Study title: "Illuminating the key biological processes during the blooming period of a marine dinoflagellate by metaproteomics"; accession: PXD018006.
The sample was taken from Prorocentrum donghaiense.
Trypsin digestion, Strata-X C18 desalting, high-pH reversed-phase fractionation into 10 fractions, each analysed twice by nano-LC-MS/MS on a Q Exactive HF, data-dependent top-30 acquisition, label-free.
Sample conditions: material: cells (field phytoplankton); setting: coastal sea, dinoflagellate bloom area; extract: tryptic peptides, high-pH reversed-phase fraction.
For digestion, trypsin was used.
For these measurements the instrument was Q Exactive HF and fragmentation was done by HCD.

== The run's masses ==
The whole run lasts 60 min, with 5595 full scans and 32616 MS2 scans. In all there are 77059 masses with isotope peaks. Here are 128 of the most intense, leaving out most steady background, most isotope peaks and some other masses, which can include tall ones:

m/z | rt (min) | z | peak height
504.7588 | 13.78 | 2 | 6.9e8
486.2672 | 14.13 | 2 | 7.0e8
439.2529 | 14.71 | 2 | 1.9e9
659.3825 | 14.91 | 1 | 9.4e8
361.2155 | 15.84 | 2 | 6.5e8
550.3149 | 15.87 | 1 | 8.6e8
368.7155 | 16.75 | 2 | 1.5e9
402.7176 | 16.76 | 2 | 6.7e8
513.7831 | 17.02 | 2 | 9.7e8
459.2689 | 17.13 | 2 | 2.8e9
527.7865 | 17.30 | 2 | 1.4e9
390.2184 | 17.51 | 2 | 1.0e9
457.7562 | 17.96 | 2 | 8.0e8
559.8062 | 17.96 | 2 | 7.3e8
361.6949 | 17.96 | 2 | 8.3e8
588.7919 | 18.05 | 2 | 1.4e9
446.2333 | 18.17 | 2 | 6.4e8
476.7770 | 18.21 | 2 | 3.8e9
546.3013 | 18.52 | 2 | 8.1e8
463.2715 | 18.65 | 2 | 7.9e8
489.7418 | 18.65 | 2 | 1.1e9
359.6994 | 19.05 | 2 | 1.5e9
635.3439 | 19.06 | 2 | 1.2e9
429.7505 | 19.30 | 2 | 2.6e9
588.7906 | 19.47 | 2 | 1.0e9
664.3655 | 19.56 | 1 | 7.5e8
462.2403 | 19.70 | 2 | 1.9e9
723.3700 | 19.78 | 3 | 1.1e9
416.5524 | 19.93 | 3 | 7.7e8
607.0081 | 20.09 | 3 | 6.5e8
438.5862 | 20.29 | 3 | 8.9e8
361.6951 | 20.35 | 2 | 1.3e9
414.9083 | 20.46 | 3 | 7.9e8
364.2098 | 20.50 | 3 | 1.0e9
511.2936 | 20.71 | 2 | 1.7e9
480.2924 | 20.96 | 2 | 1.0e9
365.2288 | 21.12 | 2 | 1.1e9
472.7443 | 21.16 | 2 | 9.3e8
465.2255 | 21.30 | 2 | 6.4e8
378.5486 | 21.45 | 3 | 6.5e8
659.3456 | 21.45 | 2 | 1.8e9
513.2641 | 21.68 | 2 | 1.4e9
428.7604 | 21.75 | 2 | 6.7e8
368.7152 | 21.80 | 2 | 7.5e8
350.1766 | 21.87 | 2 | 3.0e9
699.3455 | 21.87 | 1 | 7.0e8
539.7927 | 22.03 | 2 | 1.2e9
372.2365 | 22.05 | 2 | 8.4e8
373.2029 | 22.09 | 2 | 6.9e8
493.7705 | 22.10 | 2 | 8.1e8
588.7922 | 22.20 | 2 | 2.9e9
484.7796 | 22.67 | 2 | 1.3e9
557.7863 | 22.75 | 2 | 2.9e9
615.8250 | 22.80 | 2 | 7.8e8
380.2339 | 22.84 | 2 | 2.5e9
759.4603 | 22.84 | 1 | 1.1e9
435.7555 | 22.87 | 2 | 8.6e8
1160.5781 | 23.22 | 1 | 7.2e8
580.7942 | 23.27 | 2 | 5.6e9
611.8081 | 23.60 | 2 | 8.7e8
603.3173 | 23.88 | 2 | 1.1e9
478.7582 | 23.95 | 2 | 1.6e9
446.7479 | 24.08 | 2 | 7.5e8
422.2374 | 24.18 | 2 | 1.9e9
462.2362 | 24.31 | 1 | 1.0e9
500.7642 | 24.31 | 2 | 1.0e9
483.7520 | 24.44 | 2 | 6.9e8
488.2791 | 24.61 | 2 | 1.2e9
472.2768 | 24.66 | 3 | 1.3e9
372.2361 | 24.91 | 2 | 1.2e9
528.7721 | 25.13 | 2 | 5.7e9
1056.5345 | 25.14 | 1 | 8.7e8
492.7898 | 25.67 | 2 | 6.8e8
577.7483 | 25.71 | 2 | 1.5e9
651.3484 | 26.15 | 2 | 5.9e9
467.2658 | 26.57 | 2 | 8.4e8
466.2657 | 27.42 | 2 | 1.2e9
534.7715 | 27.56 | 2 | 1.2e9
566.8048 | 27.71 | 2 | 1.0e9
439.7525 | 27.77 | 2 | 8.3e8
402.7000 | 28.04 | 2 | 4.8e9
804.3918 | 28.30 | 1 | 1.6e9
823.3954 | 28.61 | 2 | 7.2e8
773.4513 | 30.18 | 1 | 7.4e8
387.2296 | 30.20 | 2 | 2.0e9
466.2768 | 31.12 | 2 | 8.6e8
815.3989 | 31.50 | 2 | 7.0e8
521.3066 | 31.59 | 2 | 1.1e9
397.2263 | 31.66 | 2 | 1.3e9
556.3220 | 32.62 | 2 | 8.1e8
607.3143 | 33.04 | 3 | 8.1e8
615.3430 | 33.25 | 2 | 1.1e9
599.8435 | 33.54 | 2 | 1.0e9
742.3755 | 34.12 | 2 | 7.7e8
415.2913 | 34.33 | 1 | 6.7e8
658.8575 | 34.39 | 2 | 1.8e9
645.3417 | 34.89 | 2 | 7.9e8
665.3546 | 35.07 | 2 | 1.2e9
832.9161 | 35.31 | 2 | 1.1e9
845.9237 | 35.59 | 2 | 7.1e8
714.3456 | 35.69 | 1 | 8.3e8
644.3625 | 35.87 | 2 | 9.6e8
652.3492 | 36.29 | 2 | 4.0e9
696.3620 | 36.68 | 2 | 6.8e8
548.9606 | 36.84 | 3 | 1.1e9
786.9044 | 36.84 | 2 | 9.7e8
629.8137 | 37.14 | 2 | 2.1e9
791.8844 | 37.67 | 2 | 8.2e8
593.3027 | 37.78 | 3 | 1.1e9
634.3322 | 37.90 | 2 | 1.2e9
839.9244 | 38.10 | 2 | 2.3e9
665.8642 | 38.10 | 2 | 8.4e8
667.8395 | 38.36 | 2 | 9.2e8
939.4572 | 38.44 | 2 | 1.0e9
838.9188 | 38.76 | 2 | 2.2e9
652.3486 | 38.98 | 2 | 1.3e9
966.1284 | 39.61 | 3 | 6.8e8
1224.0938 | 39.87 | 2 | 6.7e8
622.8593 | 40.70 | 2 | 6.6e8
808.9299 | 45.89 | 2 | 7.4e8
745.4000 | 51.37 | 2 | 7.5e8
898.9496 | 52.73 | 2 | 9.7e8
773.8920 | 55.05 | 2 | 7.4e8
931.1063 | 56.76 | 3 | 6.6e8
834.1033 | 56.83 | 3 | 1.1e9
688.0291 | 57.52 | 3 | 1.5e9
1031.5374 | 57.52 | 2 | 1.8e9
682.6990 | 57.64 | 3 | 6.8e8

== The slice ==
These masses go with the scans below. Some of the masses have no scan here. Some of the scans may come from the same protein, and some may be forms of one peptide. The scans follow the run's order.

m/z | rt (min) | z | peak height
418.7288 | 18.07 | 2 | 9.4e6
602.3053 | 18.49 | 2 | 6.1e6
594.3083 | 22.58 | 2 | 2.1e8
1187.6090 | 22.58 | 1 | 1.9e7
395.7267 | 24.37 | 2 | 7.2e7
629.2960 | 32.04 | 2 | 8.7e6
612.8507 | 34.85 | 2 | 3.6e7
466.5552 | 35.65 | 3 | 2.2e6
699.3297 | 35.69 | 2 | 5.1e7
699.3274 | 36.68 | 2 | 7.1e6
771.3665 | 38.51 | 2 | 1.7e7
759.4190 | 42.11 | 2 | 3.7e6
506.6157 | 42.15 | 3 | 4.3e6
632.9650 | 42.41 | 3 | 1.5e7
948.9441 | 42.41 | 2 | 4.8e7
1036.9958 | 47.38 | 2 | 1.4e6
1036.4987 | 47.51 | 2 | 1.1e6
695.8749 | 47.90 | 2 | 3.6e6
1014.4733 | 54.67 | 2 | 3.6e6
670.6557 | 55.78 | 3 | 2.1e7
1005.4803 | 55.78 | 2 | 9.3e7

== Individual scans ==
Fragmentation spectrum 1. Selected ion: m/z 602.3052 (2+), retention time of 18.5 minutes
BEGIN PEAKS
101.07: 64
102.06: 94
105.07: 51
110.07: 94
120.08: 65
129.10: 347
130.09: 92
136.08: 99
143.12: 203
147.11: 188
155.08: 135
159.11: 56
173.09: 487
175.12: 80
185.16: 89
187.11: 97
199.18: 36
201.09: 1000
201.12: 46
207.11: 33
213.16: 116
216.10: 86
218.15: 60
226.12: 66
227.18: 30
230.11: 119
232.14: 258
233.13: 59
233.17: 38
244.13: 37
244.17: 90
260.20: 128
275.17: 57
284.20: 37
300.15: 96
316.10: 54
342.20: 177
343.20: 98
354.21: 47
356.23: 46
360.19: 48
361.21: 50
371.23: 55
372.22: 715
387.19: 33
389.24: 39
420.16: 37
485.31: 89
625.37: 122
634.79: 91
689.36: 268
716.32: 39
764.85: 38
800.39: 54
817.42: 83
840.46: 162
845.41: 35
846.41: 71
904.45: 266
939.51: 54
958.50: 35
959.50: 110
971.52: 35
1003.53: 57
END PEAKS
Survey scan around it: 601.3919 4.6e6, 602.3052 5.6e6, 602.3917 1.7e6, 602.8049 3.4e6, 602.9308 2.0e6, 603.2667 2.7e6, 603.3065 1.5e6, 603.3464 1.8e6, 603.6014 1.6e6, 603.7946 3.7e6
What each peak is:
mz,ion
101.07,imm Q
102.06,imm E
129.10,y1-H2O
130.09,y1-NH3
147.11,y1
155.08,internal-PG
159.11,internal-VS-CO
173.09,a2
187.11,internal-VS
201.09,b2
201.12,y2-NH3
216.10,internal-SQ
218.15,y2
226.12,internal-PGA
275.17,y3
300.15,b3
354.21,y4-H2O
372.22,y4
387.19,b4
420.16,internal-SQGM[Oxidation]
485.31,y5
625.37,y7-CH4SO
689.36,y7
800.39,y8-NH3
817.42,y8
840.46,y9-CH4SO
904.45,y9
1003.53,y10
Possible sequences:
#1 AEVSQGM[Oxidation]LPGAK | almost certain
Protein: PspA/IM30 family protein (PCOR1329_LOCUS5771, A0ABN9PXF2, Prorocentrum cordatum)

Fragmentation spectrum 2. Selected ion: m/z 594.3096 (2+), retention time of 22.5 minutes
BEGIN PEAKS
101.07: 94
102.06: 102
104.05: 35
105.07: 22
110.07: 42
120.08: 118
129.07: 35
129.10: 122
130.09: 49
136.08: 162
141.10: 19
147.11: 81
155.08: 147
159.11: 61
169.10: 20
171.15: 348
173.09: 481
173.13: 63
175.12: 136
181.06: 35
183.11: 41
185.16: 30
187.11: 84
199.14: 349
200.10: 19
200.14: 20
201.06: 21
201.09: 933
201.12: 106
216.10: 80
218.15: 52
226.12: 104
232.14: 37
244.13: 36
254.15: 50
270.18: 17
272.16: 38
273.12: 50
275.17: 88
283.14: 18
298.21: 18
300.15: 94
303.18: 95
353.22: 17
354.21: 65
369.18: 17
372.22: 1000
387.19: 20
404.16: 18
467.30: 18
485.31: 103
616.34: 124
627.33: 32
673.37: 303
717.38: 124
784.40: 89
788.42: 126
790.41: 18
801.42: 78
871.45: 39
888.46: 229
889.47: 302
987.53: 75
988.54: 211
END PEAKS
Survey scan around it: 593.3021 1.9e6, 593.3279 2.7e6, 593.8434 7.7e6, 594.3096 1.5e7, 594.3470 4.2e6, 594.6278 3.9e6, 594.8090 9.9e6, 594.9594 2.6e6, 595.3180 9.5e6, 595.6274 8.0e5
Against scan 1, the neutral mass is about 15.99 Da lighter. Recurring here: scan 1's b2, b3, b4, y1, y2, y3, y4 and y5. Moved by the same mass: that scan's y7 to 673.37, y8 to 801.42, y9 to 888.46, y10 to 987.53.
What each peak is:
mz,ion
101.07,imm Q
102.06,imm E
104.05,imm M
129.07,internal-GA
129.10,y1-H2O
130.09,y1-NH3
147.11,y1
155.08,internal-PG
159.11,internal-VS-CO
169.10,internal-VS-H2O
173.09,a2
187.11,internal-VS
201.09,b2
216.10,internal-SQ
218.15,y2
226.12,internal-PGA
272.16,a3
273.12,internal-SQG
275.17,y3
300.15,b3
354.21,y4-H2O
369.18,b4-H2O
372.22,y4
387.19,b4
404.16,internal-SQGM
485.31,y5
616.34,y6
673.37,y7
784.40,y8-NH3
801.42,y8
888.46,y9
987.53,y10
Possible sequences:
#1 AEVSQGMLPGAK | almost certain
Protein: PspA/IM30 family protein (PCOR1329_LOCUS5771, A0ABN9PXF2, Prorocentrum cordatum)

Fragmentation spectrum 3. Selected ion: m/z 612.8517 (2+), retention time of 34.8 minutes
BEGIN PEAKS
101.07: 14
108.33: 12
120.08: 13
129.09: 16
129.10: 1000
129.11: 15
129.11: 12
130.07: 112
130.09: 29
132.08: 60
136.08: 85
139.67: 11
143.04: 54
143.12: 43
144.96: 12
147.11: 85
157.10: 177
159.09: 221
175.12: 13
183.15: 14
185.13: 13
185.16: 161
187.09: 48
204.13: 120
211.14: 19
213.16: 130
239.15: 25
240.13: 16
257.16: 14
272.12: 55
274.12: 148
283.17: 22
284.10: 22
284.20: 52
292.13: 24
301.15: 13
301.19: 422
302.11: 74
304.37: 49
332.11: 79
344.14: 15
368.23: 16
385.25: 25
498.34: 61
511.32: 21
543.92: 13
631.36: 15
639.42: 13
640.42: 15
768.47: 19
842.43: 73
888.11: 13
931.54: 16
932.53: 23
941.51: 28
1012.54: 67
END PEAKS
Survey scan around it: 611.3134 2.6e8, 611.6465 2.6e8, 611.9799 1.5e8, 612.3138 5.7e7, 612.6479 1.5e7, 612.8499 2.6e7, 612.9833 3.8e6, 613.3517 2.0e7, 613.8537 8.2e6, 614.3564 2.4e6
What each peak is:
mz,ion
129.11,imm R
175.12,y1
185.16,a2
213.16,b2
284.20,b3
368.23,y3-NH3
385.25,y3
498.34,y4
842.43,y7
941.51,y8
1012.54,y9
Possible sequences:
#1 VLAVNDDLPIR | highly likely
Protein: phosphoribosylaminoimidazolesuccinocarboxamide synthase (PCOR1329_LOCUS62623, A0ABN9W398, Prorocentrum cordatum)

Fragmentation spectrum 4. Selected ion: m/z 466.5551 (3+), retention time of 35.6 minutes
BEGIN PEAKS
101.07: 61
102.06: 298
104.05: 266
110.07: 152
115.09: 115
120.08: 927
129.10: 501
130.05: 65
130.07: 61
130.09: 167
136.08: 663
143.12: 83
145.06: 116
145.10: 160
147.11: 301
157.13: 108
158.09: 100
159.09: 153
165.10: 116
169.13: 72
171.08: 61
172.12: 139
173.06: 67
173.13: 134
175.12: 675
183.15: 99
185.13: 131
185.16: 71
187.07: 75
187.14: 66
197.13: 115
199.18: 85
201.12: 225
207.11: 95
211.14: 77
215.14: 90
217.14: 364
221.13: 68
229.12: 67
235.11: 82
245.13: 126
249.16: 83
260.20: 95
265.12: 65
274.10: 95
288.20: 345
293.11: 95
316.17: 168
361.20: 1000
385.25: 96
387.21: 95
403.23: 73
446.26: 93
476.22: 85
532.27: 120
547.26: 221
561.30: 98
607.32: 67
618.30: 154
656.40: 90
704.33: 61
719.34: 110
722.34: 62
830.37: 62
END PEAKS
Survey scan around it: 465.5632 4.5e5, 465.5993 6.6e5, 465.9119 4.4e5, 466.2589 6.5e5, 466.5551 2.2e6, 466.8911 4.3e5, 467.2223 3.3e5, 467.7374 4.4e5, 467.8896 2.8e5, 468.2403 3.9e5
What each peak is:
mz,ion
102.06,imm E
104.05,imm M
136.08,imm Y
158.09,y1-NH3
159.09,imm W
175.12,y1
217.14,a2
245.13,b2
316.17,b3
361.20,y2
387.21,b4
476.22,y3
547.26,y4
618.30,y5
719.34,y6
Possible sequences:
#1 MLAAYETAADWR | almost certain
Protein: ATPTG10-like domain-containing protein (PCOR1329_LOCUS69107, A0ABN9WNQ5, Prorocentrum cordatum)

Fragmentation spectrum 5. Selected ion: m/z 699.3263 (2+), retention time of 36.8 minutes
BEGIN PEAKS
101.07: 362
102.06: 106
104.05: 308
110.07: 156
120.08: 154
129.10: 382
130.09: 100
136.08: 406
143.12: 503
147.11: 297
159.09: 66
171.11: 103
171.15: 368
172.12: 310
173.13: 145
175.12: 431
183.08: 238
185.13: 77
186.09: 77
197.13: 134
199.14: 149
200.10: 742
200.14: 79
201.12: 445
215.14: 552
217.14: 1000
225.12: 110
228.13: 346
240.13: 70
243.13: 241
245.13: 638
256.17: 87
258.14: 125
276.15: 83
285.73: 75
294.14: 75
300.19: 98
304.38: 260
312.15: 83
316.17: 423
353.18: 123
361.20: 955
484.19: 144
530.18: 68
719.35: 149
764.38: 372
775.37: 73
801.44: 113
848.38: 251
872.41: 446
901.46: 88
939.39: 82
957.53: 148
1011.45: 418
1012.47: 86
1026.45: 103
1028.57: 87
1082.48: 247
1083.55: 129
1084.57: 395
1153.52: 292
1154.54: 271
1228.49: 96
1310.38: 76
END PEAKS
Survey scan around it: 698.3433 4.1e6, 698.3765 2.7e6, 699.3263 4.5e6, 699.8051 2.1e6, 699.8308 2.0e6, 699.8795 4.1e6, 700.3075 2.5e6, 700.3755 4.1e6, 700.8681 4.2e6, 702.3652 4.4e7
Same neutral mass as scan 4, at another charge. Recurring here: that scan's b2, b3, y1, y2 and y6.
What each peak is:
mz,ion
102.06,imm E
104.05,imm M
136.08,imm Y
159.09,imm W
175.12,y1
217.14,a2
245.13,b2
256.17,internal-LAA
316.17,b3
361.20,y2
719.35,y6
848.38,y7
1011.45,y8
1082.48,y9
1153.52,y10
Possible sequences:
#1 MLAAYETAADWR | almost certain
Protein: ATPTG10-like domain-containing protein (PCOR1329_LOCUS69107, A0ABN9WNQ5, Prorocentrum cordatum)

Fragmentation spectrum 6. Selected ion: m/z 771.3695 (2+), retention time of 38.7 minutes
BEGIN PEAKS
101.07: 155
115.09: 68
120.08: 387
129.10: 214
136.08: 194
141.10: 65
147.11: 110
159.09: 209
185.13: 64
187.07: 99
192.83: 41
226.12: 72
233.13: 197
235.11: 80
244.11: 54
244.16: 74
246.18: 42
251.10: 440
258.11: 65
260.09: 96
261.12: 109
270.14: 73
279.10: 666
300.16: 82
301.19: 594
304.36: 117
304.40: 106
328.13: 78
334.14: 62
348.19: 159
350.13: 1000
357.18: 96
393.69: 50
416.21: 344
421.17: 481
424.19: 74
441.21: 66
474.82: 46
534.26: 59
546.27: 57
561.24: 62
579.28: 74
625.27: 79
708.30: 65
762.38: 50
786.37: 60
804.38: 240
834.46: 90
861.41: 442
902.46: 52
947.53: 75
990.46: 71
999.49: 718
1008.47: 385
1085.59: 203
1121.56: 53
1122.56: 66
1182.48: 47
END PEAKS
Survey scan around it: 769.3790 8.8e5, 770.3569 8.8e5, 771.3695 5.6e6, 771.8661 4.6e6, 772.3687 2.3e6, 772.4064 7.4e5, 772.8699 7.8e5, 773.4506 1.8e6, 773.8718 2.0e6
What each peak is:
mz,ion
101.07,imm Q
120.08,imm F
129.10,y1-H2O
136.08,imm Y
147.11,y1
185.13,internal-AI
226.12,internal-PQ
235.11,internal-YA
244.16,y2
251.10,a2
279.10,b2
301.19,y3
350.13,b3
416.21,y4
421.17,b4
534.26,b5
579.28,y5
804.38,y7
861.41,y8
1008.47,y9
1121.56,y10
1122.56,y10 iso1
Possible sequences:
#1 DYAAIFGPQYN[Deamidated]GPK | almost certain
Protein: 50S ribosomal protein L17 (PCOR1329_LOCUS36872, A0ABN9T9C5, Prorocentrum cordatum)

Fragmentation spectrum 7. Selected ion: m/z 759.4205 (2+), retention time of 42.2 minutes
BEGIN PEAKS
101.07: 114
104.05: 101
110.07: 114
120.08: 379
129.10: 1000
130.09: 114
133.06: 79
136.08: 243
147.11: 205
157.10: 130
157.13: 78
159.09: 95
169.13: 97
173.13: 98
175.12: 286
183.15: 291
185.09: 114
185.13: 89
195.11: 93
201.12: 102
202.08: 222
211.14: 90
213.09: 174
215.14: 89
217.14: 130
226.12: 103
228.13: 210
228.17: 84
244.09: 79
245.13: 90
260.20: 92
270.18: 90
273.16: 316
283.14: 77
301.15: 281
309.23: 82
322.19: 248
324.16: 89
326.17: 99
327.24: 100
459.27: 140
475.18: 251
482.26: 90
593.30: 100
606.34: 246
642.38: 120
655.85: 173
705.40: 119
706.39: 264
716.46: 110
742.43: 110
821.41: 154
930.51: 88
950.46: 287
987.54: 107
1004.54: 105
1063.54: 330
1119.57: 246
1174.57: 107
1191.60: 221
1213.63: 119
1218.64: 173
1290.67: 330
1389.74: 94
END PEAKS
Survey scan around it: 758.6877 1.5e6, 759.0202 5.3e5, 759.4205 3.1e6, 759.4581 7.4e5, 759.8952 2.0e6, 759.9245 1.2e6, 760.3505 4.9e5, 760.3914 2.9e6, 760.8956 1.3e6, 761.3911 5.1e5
What each peak is:
mz,ion
101.07,imm Q
120.08,imm F
175.12,y1
211.14,b2-NH3
228.17,b2
309.23,b3-H2O
322.19,y2
327.24,b3
593.30,y5
706.39,y6
821.41,y7
950.46,y8
1063.54,y9
1174.57,y10-NH3
1191.60,y10
1290.67,y11
1389.74,y12
Possible sequences:
#1 KVVQLEDLAAEFR | almost certain
Protein: DDRGK domain-containing protein 1 (PCOR1329_LOCUS22271, A0ABN9RNX9, Prorocentrum cordatum)

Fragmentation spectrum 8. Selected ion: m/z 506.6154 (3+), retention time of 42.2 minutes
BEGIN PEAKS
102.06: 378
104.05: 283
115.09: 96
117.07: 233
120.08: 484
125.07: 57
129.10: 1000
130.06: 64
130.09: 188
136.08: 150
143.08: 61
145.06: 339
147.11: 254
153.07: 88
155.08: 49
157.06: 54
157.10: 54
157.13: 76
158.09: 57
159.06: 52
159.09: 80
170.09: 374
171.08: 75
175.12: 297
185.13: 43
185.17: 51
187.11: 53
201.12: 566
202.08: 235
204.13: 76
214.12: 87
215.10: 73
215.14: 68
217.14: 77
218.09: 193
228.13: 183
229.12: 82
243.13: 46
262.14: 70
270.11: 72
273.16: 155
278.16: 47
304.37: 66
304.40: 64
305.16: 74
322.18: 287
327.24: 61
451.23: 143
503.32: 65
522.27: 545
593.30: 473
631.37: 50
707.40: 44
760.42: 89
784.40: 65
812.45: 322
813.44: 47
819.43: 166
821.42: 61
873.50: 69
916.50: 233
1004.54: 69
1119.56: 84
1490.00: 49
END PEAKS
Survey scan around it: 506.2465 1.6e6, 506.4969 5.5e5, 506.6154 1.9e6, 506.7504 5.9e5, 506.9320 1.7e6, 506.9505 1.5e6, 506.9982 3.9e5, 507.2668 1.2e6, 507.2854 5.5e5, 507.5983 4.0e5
Same neutral mass as scan 7, in a different charge state and at about the same time. The peaks in common include scan 7's b3, y1, y2, y5 and y7.
What each peak is:
mz,ion
102.06,imm E
120.08,imm F
158.09,y1-NH3
175.12,y1
305.16,y2-NH3
322.18,y2
327.24,b3
451.23,y3
522.27,y4
593.30,y5
812.45,b7
821.42,y7
Possible sequences:
#1 KVVQLEDLAAEFR | almost certain
Protein: DDRGK domain-containing protein 1 (PCOR1329_LOCUS22271, A0ABN9RNX9, Prorocentrum cordatum)
Probable co-eluting peptide: SGGVVDMLEQLKDK (3+), giving b2 145.06, y1 147.11, b3 202.08, y2 262.14, y4 503.32, y6 760.42, y7 873.50, y8 1004.54, y9 1119.56

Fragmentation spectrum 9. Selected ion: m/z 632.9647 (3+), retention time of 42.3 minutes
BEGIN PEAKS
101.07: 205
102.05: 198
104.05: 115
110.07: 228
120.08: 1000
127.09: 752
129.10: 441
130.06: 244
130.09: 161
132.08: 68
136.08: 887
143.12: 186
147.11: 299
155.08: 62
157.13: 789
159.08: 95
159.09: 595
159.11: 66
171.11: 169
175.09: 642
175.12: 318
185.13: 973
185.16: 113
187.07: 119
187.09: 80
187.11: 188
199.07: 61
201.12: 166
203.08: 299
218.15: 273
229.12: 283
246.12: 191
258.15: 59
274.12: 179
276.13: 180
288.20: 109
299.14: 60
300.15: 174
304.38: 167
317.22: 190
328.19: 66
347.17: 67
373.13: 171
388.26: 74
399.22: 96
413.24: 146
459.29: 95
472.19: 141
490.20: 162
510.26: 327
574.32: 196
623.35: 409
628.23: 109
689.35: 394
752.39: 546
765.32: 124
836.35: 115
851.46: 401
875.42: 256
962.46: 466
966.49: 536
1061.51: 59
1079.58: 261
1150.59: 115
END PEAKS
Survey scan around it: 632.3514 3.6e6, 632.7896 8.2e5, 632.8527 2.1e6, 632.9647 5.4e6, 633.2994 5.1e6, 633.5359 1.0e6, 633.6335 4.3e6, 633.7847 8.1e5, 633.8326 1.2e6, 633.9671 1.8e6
What each peak is:
mz,ion
101.07,imm Q
102.05,imm E
104.05,imm M
120.08,imm F
129.10,y1-H2O
130.09,y1-NH3
147.11,y1
159.09,imm W
159.11,y3^2
175.09,a2
201.12,y2-NH3
203.08,b2
218.15,y2
258.15,internal-AVS
317.22,y3
347.17,internal-AFQ
373.13,internal-DDAA
388.26,y4
459.29,y5
472.19,b5-H2O
490.20,b5
574.32,y6
689.35,y7
765.32,b7
836.35,b8
875.42,y8
962.46,y9
Possible sequences:
#1 AMESAFQAVSWDDAAVAK | almost certain
Protein: ATPTG10-like domain-containing protein (PCOR1329_LOCUS69107, A0ABN9WNQ5, Prorocentrum cordatum)
Probable co-eluting peptide: LALDVEIATYR (2+), giving y1 175.12, b2 185.13, b4 413.24, y4 510.26, y5 623.35, y6 752.39, y7 851.46, y8 966.49, y9 1079.58

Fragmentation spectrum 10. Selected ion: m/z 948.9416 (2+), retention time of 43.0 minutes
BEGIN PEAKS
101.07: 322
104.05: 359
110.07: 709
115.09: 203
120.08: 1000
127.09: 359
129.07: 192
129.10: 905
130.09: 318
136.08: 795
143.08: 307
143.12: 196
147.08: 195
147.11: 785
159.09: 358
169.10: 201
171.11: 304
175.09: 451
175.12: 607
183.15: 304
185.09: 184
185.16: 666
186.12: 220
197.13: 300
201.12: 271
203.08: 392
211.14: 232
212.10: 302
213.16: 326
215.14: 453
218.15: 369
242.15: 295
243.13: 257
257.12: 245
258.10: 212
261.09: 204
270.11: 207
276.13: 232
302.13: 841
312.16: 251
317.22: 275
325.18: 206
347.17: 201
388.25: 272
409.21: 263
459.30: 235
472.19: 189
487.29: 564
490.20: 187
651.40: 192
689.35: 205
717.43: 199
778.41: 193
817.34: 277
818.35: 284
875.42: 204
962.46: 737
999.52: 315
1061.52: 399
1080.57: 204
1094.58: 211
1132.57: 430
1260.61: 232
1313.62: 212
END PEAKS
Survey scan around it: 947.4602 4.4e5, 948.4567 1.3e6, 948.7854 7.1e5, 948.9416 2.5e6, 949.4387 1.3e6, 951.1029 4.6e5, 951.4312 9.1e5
Same neutral mass as scan 9, at another charge. Recurring here: scan 9's y1, y2, y3, y4, y5, y7, y8 and y9.
What each peak is:
mz,ion
101.07,imm Q
104.05,imm M
120.08,imm F
129.10,y1-H2O
130.09,y1-NH3
147.11,y1
159.09,imm W
175.09,a2
201.12,y2-NH3
203.08,b2
218.15,y2
242.15,internal-AAV
317.22,y3
347.17,internal-AFQ
388.25,y4
459.30,y5
472.19,b5-H2O
490.20,b5
689.35,y7
818.35,b8-H2O
875.42,y8
962.46,y9
1061.52,y10
1132.57,y11
1260.61,y12
Possible sequences:
#1 AMESAFQAVSWDDAAVAK | almost certain
Protein: ATPTG10-like domain-containing protein (PCOR1329_LOCUS69107, A0ABN9WNQ5, Prorocentrum cordatum)

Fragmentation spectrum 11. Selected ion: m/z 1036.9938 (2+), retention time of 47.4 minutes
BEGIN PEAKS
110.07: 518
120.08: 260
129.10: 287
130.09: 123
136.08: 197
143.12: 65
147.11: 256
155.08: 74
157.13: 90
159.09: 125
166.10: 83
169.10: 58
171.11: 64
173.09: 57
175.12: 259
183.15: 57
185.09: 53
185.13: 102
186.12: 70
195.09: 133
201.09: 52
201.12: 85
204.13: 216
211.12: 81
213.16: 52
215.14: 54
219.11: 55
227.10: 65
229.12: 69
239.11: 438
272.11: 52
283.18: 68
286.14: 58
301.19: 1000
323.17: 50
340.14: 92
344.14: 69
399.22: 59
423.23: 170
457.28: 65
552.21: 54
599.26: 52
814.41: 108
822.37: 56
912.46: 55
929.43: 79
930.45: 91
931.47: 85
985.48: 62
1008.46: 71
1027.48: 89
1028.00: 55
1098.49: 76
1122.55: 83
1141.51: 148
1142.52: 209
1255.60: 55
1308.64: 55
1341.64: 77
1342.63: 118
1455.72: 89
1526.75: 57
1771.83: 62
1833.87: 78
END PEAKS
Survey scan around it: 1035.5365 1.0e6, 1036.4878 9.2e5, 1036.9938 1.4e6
What each peak is:
mz,ion
110.07,imm H
120.08,imm F
129.10,y1-H2O
130.09,y1-NH3
147.11,y1
159.09,imm W
186.12,y2-H2O
204.13,y2
272.11,b3-H2O
283.18,y3-H2O
286.14,internal-GLD
301.19,y3
457.28,y5
552.21,b5
985.48,y11
1027.48,parent-H2O^2
1028.00,parent-NH3^2
1122.55,y12
1308.64,y13
1771.83,b17
Possible sequences:
#1 MSAFDVIWHGEGGLDGVPGK as its M+1 isotope | highly likely
Protein: phosphoribosylaminoimidazolesuccinocarboxamide synthase (PCOR1329_LOCUS62623, A0ABN9W398, Prorocentrum cordatum)

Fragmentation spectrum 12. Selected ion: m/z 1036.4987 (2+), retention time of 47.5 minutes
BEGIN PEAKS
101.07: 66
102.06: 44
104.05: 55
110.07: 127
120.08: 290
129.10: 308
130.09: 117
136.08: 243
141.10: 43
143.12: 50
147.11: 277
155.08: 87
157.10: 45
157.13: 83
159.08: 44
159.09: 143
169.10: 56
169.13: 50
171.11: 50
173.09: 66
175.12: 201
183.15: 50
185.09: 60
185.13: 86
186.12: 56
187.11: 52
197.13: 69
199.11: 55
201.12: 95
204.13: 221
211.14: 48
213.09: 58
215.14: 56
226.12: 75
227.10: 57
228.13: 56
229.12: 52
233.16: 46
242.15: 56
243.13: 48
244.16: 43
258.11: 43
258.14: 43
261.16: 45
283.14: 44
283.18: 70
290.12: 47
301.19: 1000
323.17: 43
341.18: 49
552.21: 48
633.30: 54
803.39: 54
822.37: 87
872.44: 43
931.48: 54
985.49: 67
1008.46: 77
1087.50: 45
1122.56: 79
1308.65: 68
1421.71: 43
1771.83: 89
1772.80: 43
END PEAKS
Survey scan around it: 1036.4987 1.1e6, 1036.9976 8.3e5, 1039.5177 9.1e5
What each peak is:
mz,ion
102.06,imm E
104.05,imm M
110.07,imm H
120.08,imm F
129.10,y1-H2O
130.09,y1-NH3
143.12,internal-GL-CO
147.11,y1
155.08,internal-PG
157.10,internal-GV
159.08,internal-SA
159.09,imm W
169.13,internal-VP-CO
171.11,internal-GL
186.12,y2-H2O
187.11,y2-NH3
197.13,internal-VP
201.12,internal-LD-CO
204.13,y2
228.13,internal-GGL
229.12,internal-LD
283.18,y3-H2O
290.12,b3
301.19,y3
552.21,b5
985.49,y11
1087.50,b9
1122.56,y12
1308.65,y13
1421.71,y14
1771.83,b17
Possible sequences:
#1 MSAFDVIWHGEGGLDGVPGK | highly likely
Protein: phosphoribosylaminoimidazolesuccinocarboxamide synthase (PCOR1329_LOCUS62623, A0ABN9W398, Prorocentrum cordatum)

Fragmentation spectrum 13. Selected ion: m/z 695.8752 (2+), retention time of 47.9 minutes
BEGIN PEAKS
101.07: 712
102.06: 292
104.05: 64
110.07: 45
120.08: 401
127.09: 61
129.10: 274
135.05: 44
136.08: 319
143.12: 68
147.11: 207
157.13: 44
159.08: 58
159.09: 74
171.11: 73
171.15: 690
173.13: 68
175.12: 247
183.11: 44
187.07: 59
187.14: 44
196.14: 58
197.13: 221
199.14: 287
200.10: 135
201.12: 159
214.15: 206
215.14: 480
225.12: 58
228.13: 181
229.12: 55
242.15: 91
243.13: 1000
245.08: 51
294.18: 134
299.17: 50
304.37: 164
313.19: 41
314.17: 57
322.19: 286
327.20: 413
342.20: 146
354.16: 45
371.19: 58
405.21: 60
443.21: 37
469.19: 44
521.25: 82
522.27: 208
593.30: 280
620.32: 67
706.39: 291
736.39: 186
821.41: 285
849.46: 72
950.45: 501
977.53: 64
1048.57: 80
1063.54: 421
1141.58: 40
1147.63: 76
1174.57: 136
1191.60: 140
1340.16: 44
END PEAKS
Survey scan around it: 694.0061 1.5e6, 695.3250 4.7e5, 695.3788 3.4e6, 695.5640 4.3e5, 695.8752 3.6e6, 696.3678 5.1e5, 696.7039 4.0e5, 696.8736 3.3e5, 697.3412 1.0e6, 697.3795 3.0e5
What each peak is:
mz,ion
101.07,imm Q
102.06,imm E
120.08,imm F
171.15,a2
175.12,y1
199.14,b2
201.12,internal-DL-CO
214.15,internal-QL-CO
215.14,internal-LE-CO
225.12,internal-LE-H2O
228.13,internal-VQ
229.12,internal-DL
242.15,internal-QL
243.13,internal-LE
245.08,internal-ED
322.19,y2
327.20,b3
371.19,internal-QLE
522.27,y4
593.30,y5
706.39,y6
821.41,y7
950.45,y8
1063.54,y9
1174.57,y10-NH3
1191.60,y10
Possible sequences:
#1 VVQLEDLAAEFR as its M+1 isotope | almost certain
Protein: DDRGK domain-containing protein 1 (PCOR1329_LOCUS22271, A0ABN9RNX9, Prorocentrum cordatum)

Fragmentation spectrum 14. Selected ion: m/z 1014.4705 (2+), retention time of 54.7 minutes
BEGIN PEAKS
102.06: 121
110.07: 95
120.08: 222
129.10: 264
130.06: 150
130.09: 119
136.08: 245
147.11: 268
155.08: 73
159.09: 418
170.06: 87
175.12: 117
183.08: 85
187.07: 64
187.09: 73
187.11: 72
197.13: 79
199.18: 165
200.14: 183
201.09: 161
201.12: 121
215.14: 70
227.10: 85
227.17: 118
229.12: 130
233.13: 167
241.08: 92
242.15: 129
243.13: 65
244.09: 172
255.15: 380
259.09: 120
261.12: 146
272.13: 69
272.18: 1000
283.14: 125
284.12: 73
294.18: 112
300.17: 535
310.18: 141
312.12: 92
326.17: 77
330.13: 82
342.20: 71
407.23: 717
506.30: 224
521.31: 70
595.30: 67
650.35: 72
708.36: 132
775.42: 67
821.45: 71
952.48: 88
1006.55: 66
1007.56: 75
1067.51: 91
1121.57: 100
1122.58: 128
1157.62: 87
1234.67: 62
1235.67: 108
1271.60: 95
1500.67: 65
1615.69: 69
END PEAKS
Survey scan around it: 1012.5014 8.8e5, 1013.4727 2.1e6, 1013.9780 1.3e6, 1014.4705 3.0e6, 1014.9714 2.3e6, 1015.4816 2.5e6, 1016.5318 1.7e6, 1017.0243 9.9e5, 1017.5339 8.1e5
What each peak is:
mz,ion
102.06,a1
120.08,imm F
129.10,y1-H2O
130.09,y1-NH3
147.11,y1
159.09,imm W
183.08,b2-H2O
201.09,b2
294.18,y2
312.12,b3-H2O
330.13,b3
342.20,internal-LVE
521.31,y4
650.35,y5
1006.55,y9
1007.56,y9 iso1
1121.57,y10
1122.58,y10 iso1
1234.67,y11
1235.67,y11 iso1
Possible sequences:
#1 EAEEWM[Oxidation]IDSGLVENLFK as its M+2 isotope | highly likely
Protein: 50S ribosomal protein L17 (PCOR1329_LOCUS36872, A0ABN9T9C5, Prorocentrum cordatum)

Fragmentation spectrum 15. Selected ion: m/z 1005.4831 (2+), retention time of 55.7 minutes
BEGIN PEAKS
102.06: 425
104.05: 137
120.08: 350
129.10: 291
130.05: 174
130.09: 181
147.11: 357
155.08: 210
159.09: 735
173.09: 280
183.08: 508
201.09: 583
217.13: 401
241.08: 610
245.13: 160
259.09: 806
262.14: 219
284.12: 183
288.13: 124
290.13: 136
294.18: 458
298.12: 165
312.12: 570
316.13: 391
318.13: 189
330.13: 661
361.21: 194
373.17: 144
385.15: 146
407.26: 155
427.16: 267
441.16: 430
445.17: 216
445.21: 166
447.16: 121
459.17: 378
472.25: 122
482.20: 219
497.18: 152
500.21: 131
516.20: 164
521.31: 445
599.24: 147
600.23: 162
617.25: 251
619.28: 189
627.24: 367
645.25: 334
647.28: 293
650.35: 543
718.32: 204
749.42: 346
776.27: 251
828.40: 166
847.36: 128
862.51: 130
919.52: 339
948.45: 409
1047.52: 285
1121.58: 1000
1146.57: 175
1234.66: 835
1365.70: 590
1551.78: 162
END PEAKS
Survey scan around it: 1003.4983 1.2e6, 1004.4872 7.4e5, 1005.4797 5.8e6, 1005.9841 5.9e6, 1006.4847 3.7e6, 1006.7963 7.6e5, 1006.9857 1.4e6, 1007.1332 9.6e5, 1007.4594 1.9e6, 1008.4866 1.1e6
What each peak is:
mz,ion
102.06,a1
104.05,imm M
120.08,imm F
129.10,y1-H2O
130.09,y1-NH3
147.11,y1
159.09,imm W
173.09,a2
183.08,b2-H2O
201.09,b2
241.08,internal-EE-H2O
245.13,internal-MI
259.09,internal-EE
288.13,internal-EW-CO
290.13,internal-WM-CO
294.18,y2
298.12,internal-EW-H2O
312.12,b3-H2O
316.13,internal-EW
318.13,internal-WM
330.13,b3
373.17,internal-IDSG
407.26,y3
427.16,internal-EEW-H2O
441.16,b4-H2O
445.17,internal-EEW
459.17,b4
521.31,y4
617.25,a5
627.24,b5-H2O
645.25,b5
650.35,y5
749.42,y6
862.51,y7
919.52,y8
1121.58,y10
1234.66,y11
1365.70,y12
1551.78,y13
Possible sequences:
#1 EAEEWMIDSGLVENLFK | almost certain
Protein: 50S ribosomal protein L17 (PCOR1329_LOCUS36872, A0ABN9T9C5, Prorocentrum cordatum)

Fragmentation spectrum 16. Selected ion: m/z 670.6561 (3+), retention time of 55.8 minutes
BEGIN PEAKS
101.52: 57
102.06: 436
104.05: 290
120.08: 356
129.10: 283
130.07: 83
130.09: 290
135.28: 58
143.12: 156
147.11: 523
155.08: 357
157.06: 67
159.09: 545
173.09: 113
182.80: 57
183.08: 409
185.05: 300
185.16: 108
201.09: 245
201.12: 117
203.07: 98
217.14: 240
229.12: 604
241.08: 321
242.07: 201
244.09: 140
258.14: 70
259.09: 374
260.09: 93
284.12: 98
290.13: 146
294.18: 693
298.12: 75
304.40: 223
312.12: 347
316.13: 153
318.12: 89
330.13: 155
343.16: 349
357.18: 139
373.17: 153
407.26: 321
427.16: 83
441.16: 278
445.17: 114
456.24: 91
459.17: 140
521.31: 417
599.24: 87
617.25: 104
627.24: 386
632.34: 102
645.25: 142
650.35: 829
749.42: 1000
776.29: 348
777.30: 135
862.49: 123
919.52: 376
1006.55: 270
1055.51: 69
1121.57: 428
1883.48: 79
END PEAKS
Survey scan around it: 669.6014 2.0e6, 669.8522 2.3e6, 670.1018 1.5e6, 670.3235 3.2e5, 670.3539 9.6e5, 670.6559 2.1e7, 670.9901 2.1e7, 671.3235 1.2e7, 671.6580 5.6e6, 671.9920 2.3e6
The same neutral mass as scan 15, at another charge and at about the same time. The peaks in common include that scan's y2, y3, y4, y5, y6, y7, y8 and y10.
What each peak is:
mz,ion
102.06,a1
104.05,imm M
120.08,imm F
129.10,y1-H2O
130.09,y1-NH3
147.11,y1
159.09,imm W
173.09,a2
183.08,b2-H2O
185.05,internal-DS-H2O
201.09,b2
201.12,internal-ID-CO
203.07,internal-DS
229.12,internal-ID
241.08,internal-EE-H2O
242.07,internal-DSG-H2O
244.09,internal-EN
258.14,internal-SGL
259.09,internal-EE
260.09,internal-DSG
290.13,internal-WM-CO
294.18,y2
298.12,internal-EW-H2O
312.12,b3-H2O
316.13,internal-EW
318.12,internal-WM
330.13,b3
343.16,internal-VEN
357.18,internal-ENL
373.17,internal-IDSG
407.26,y3
427.16,internal-EEW-H2O
441.16,b4-H2O
445.17,internal-EEW
456.24,internal-LVEN
459.17,b4
521.31,y4
617.25,a5
627.24,b5-H2O
632.34,y5-H2O
645.25,b5
650.35,y5
749.42,y6
776.29,b6
862.49,y7
919.52,y8
1006.55,y9
1121.57,y10
Possible sequences:
#1 EAEEWMIDSGLVENLFK | almost certain
Protein: 50S ribosomal protein L17 (PCOR1329_LOCUS36872, A0ABN9T9C5, Prorocentrum cordatum)

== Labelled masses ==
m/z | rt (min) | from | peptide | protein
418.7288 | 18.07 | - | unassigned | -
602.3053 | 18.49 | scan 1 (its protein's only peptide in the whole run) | AEVSQGM[Oxidation]LPGAK | PspA/IM30 family protein (A0ABN9PXF2) (rests on one peptide)
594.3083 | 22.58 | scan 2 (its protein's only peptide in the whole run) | AEVSQGMLPGAK | PspA/IM30 family protein (A0ABN9PXF2) (rests on one peptide)
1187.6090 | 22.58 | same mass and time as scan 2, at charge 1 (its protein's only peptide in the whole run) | AEVSQGMLPGAK | PspA/IM30 family protein (A0ABN9PXF2) (rests on one peptide)
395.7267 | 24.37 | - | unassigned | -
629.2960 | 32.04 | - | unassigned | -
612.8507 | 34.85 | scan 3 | VLAVNDDLPIR | phosphoribosylaminoimidazolesuccinocarboxamide synthase (A0ABN9W398)
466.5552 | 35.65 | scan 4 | MLAAYETAADWR | ATPTG10-like domain-containing protein (A0ABN9WNQ5)
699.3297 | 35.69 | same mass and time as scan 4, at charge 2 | MLAAYETAADWR | ATPTG10-like domain-containing protein (A0ABN9WNQ5)
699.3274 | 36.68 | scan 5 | MLAAYETAADWR | ATPTG10-like domain-containing protein (A0ABN9WNQ5)
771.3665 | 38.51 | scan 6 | DYAAIFGPQYN[Deamidated]GPK | 50S ribosomal protein L17 (A0ABN9T9C5)
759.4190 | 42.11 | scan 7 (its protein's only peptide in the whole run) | KVVQLEDLAAEFR | DDRGK domain-containing protein 1 (A0ABN9RNX9) (rests on one peptide)
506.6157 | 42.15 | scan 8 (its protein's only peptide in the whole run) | KVVQLEDLAAEFR | DDRGK domain-containing protein 1 (A0ABN9RNX9) (rests on one peptide)
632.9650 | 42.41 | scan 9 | AMESAFQAVSWDDAAVAK | ATPTG10-like domain-containing protein (A0ABN9WNQ5)
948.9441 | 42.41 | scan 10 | AMESAFQAVSWDDAAVAK | ATPTG10-like domain-containing protein (A0ABN9WNQ5)
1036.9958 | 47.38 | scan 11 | MSAFDVIWHGEGGLDGVPGK as its M+1 isotope | phosphoribosylaminoimidazolesuccinocarboxamide synthase (A0ABN9W398)
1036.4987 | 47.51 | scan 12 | MSAFDVIWHGEGGLDGVPGK | phosphoribosylaminoimidazolesuccinocarboxamide synthase (A0ABN9W398)
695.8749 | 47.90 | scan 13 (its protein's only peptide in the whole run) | VVQLEDLAAEFR as its M+1 isotope | DDRGK domain-containing protein 1 (A0ABN9RNX9) (rests on one peptide)
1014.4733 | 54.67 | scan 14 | EAEEWM[Oxidation]IDSGLVENLFK as its M+2 isotope | 50S ribosomal protein L17 (A0ABN9T9C5)
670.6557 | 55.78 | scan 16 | EAEEWMIDSGLVENLFK | 50S ribosomal protein L17 (A0ABN9T9C5)
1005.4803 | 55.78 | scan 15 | EAEEWMIDSGLVENLFK | 50S ribosomal protein L17 (A0ABN9T9C5)

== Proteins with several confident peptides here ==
- Scans 3, 11 and 12: 2 peptides of phosphoribosylaminoimidazolesuccinocarboxamide synthase (PCOR1329_LOCUS62623, A0ABN9W398, Prorocentrum cordatum). These scans cover residues 4-14 and 61-80 of its 370 residues.
- Scans 4, 5, 9 and 10: 2 peptides of ATPTG10-like domain-containing protein (PCOR1329_LOCUS69107, A0ABN9WNQ5, Prorocentrum cordatum). These scans cover residues 22-33 and 37-54 of its 116 residues.
- Scans 6, 14, 15 and 16: 2 peptides of 50S ribosomal protein L17 (PCOR1329_LOCUS36872, A0ABN9T9C5, Prorocentrum cordatum). These scans cover residues 14-27 and 108-124 of its 157 residues.
- Scans 7, 8 and 13: 2 peptides of DDRGK domain-containing protein 1 (PCOR1329_LOCUS22271, A0ABN9RNX9, Prorocentrum cordatum). These scans cover residues 58-70 of its 171 residues.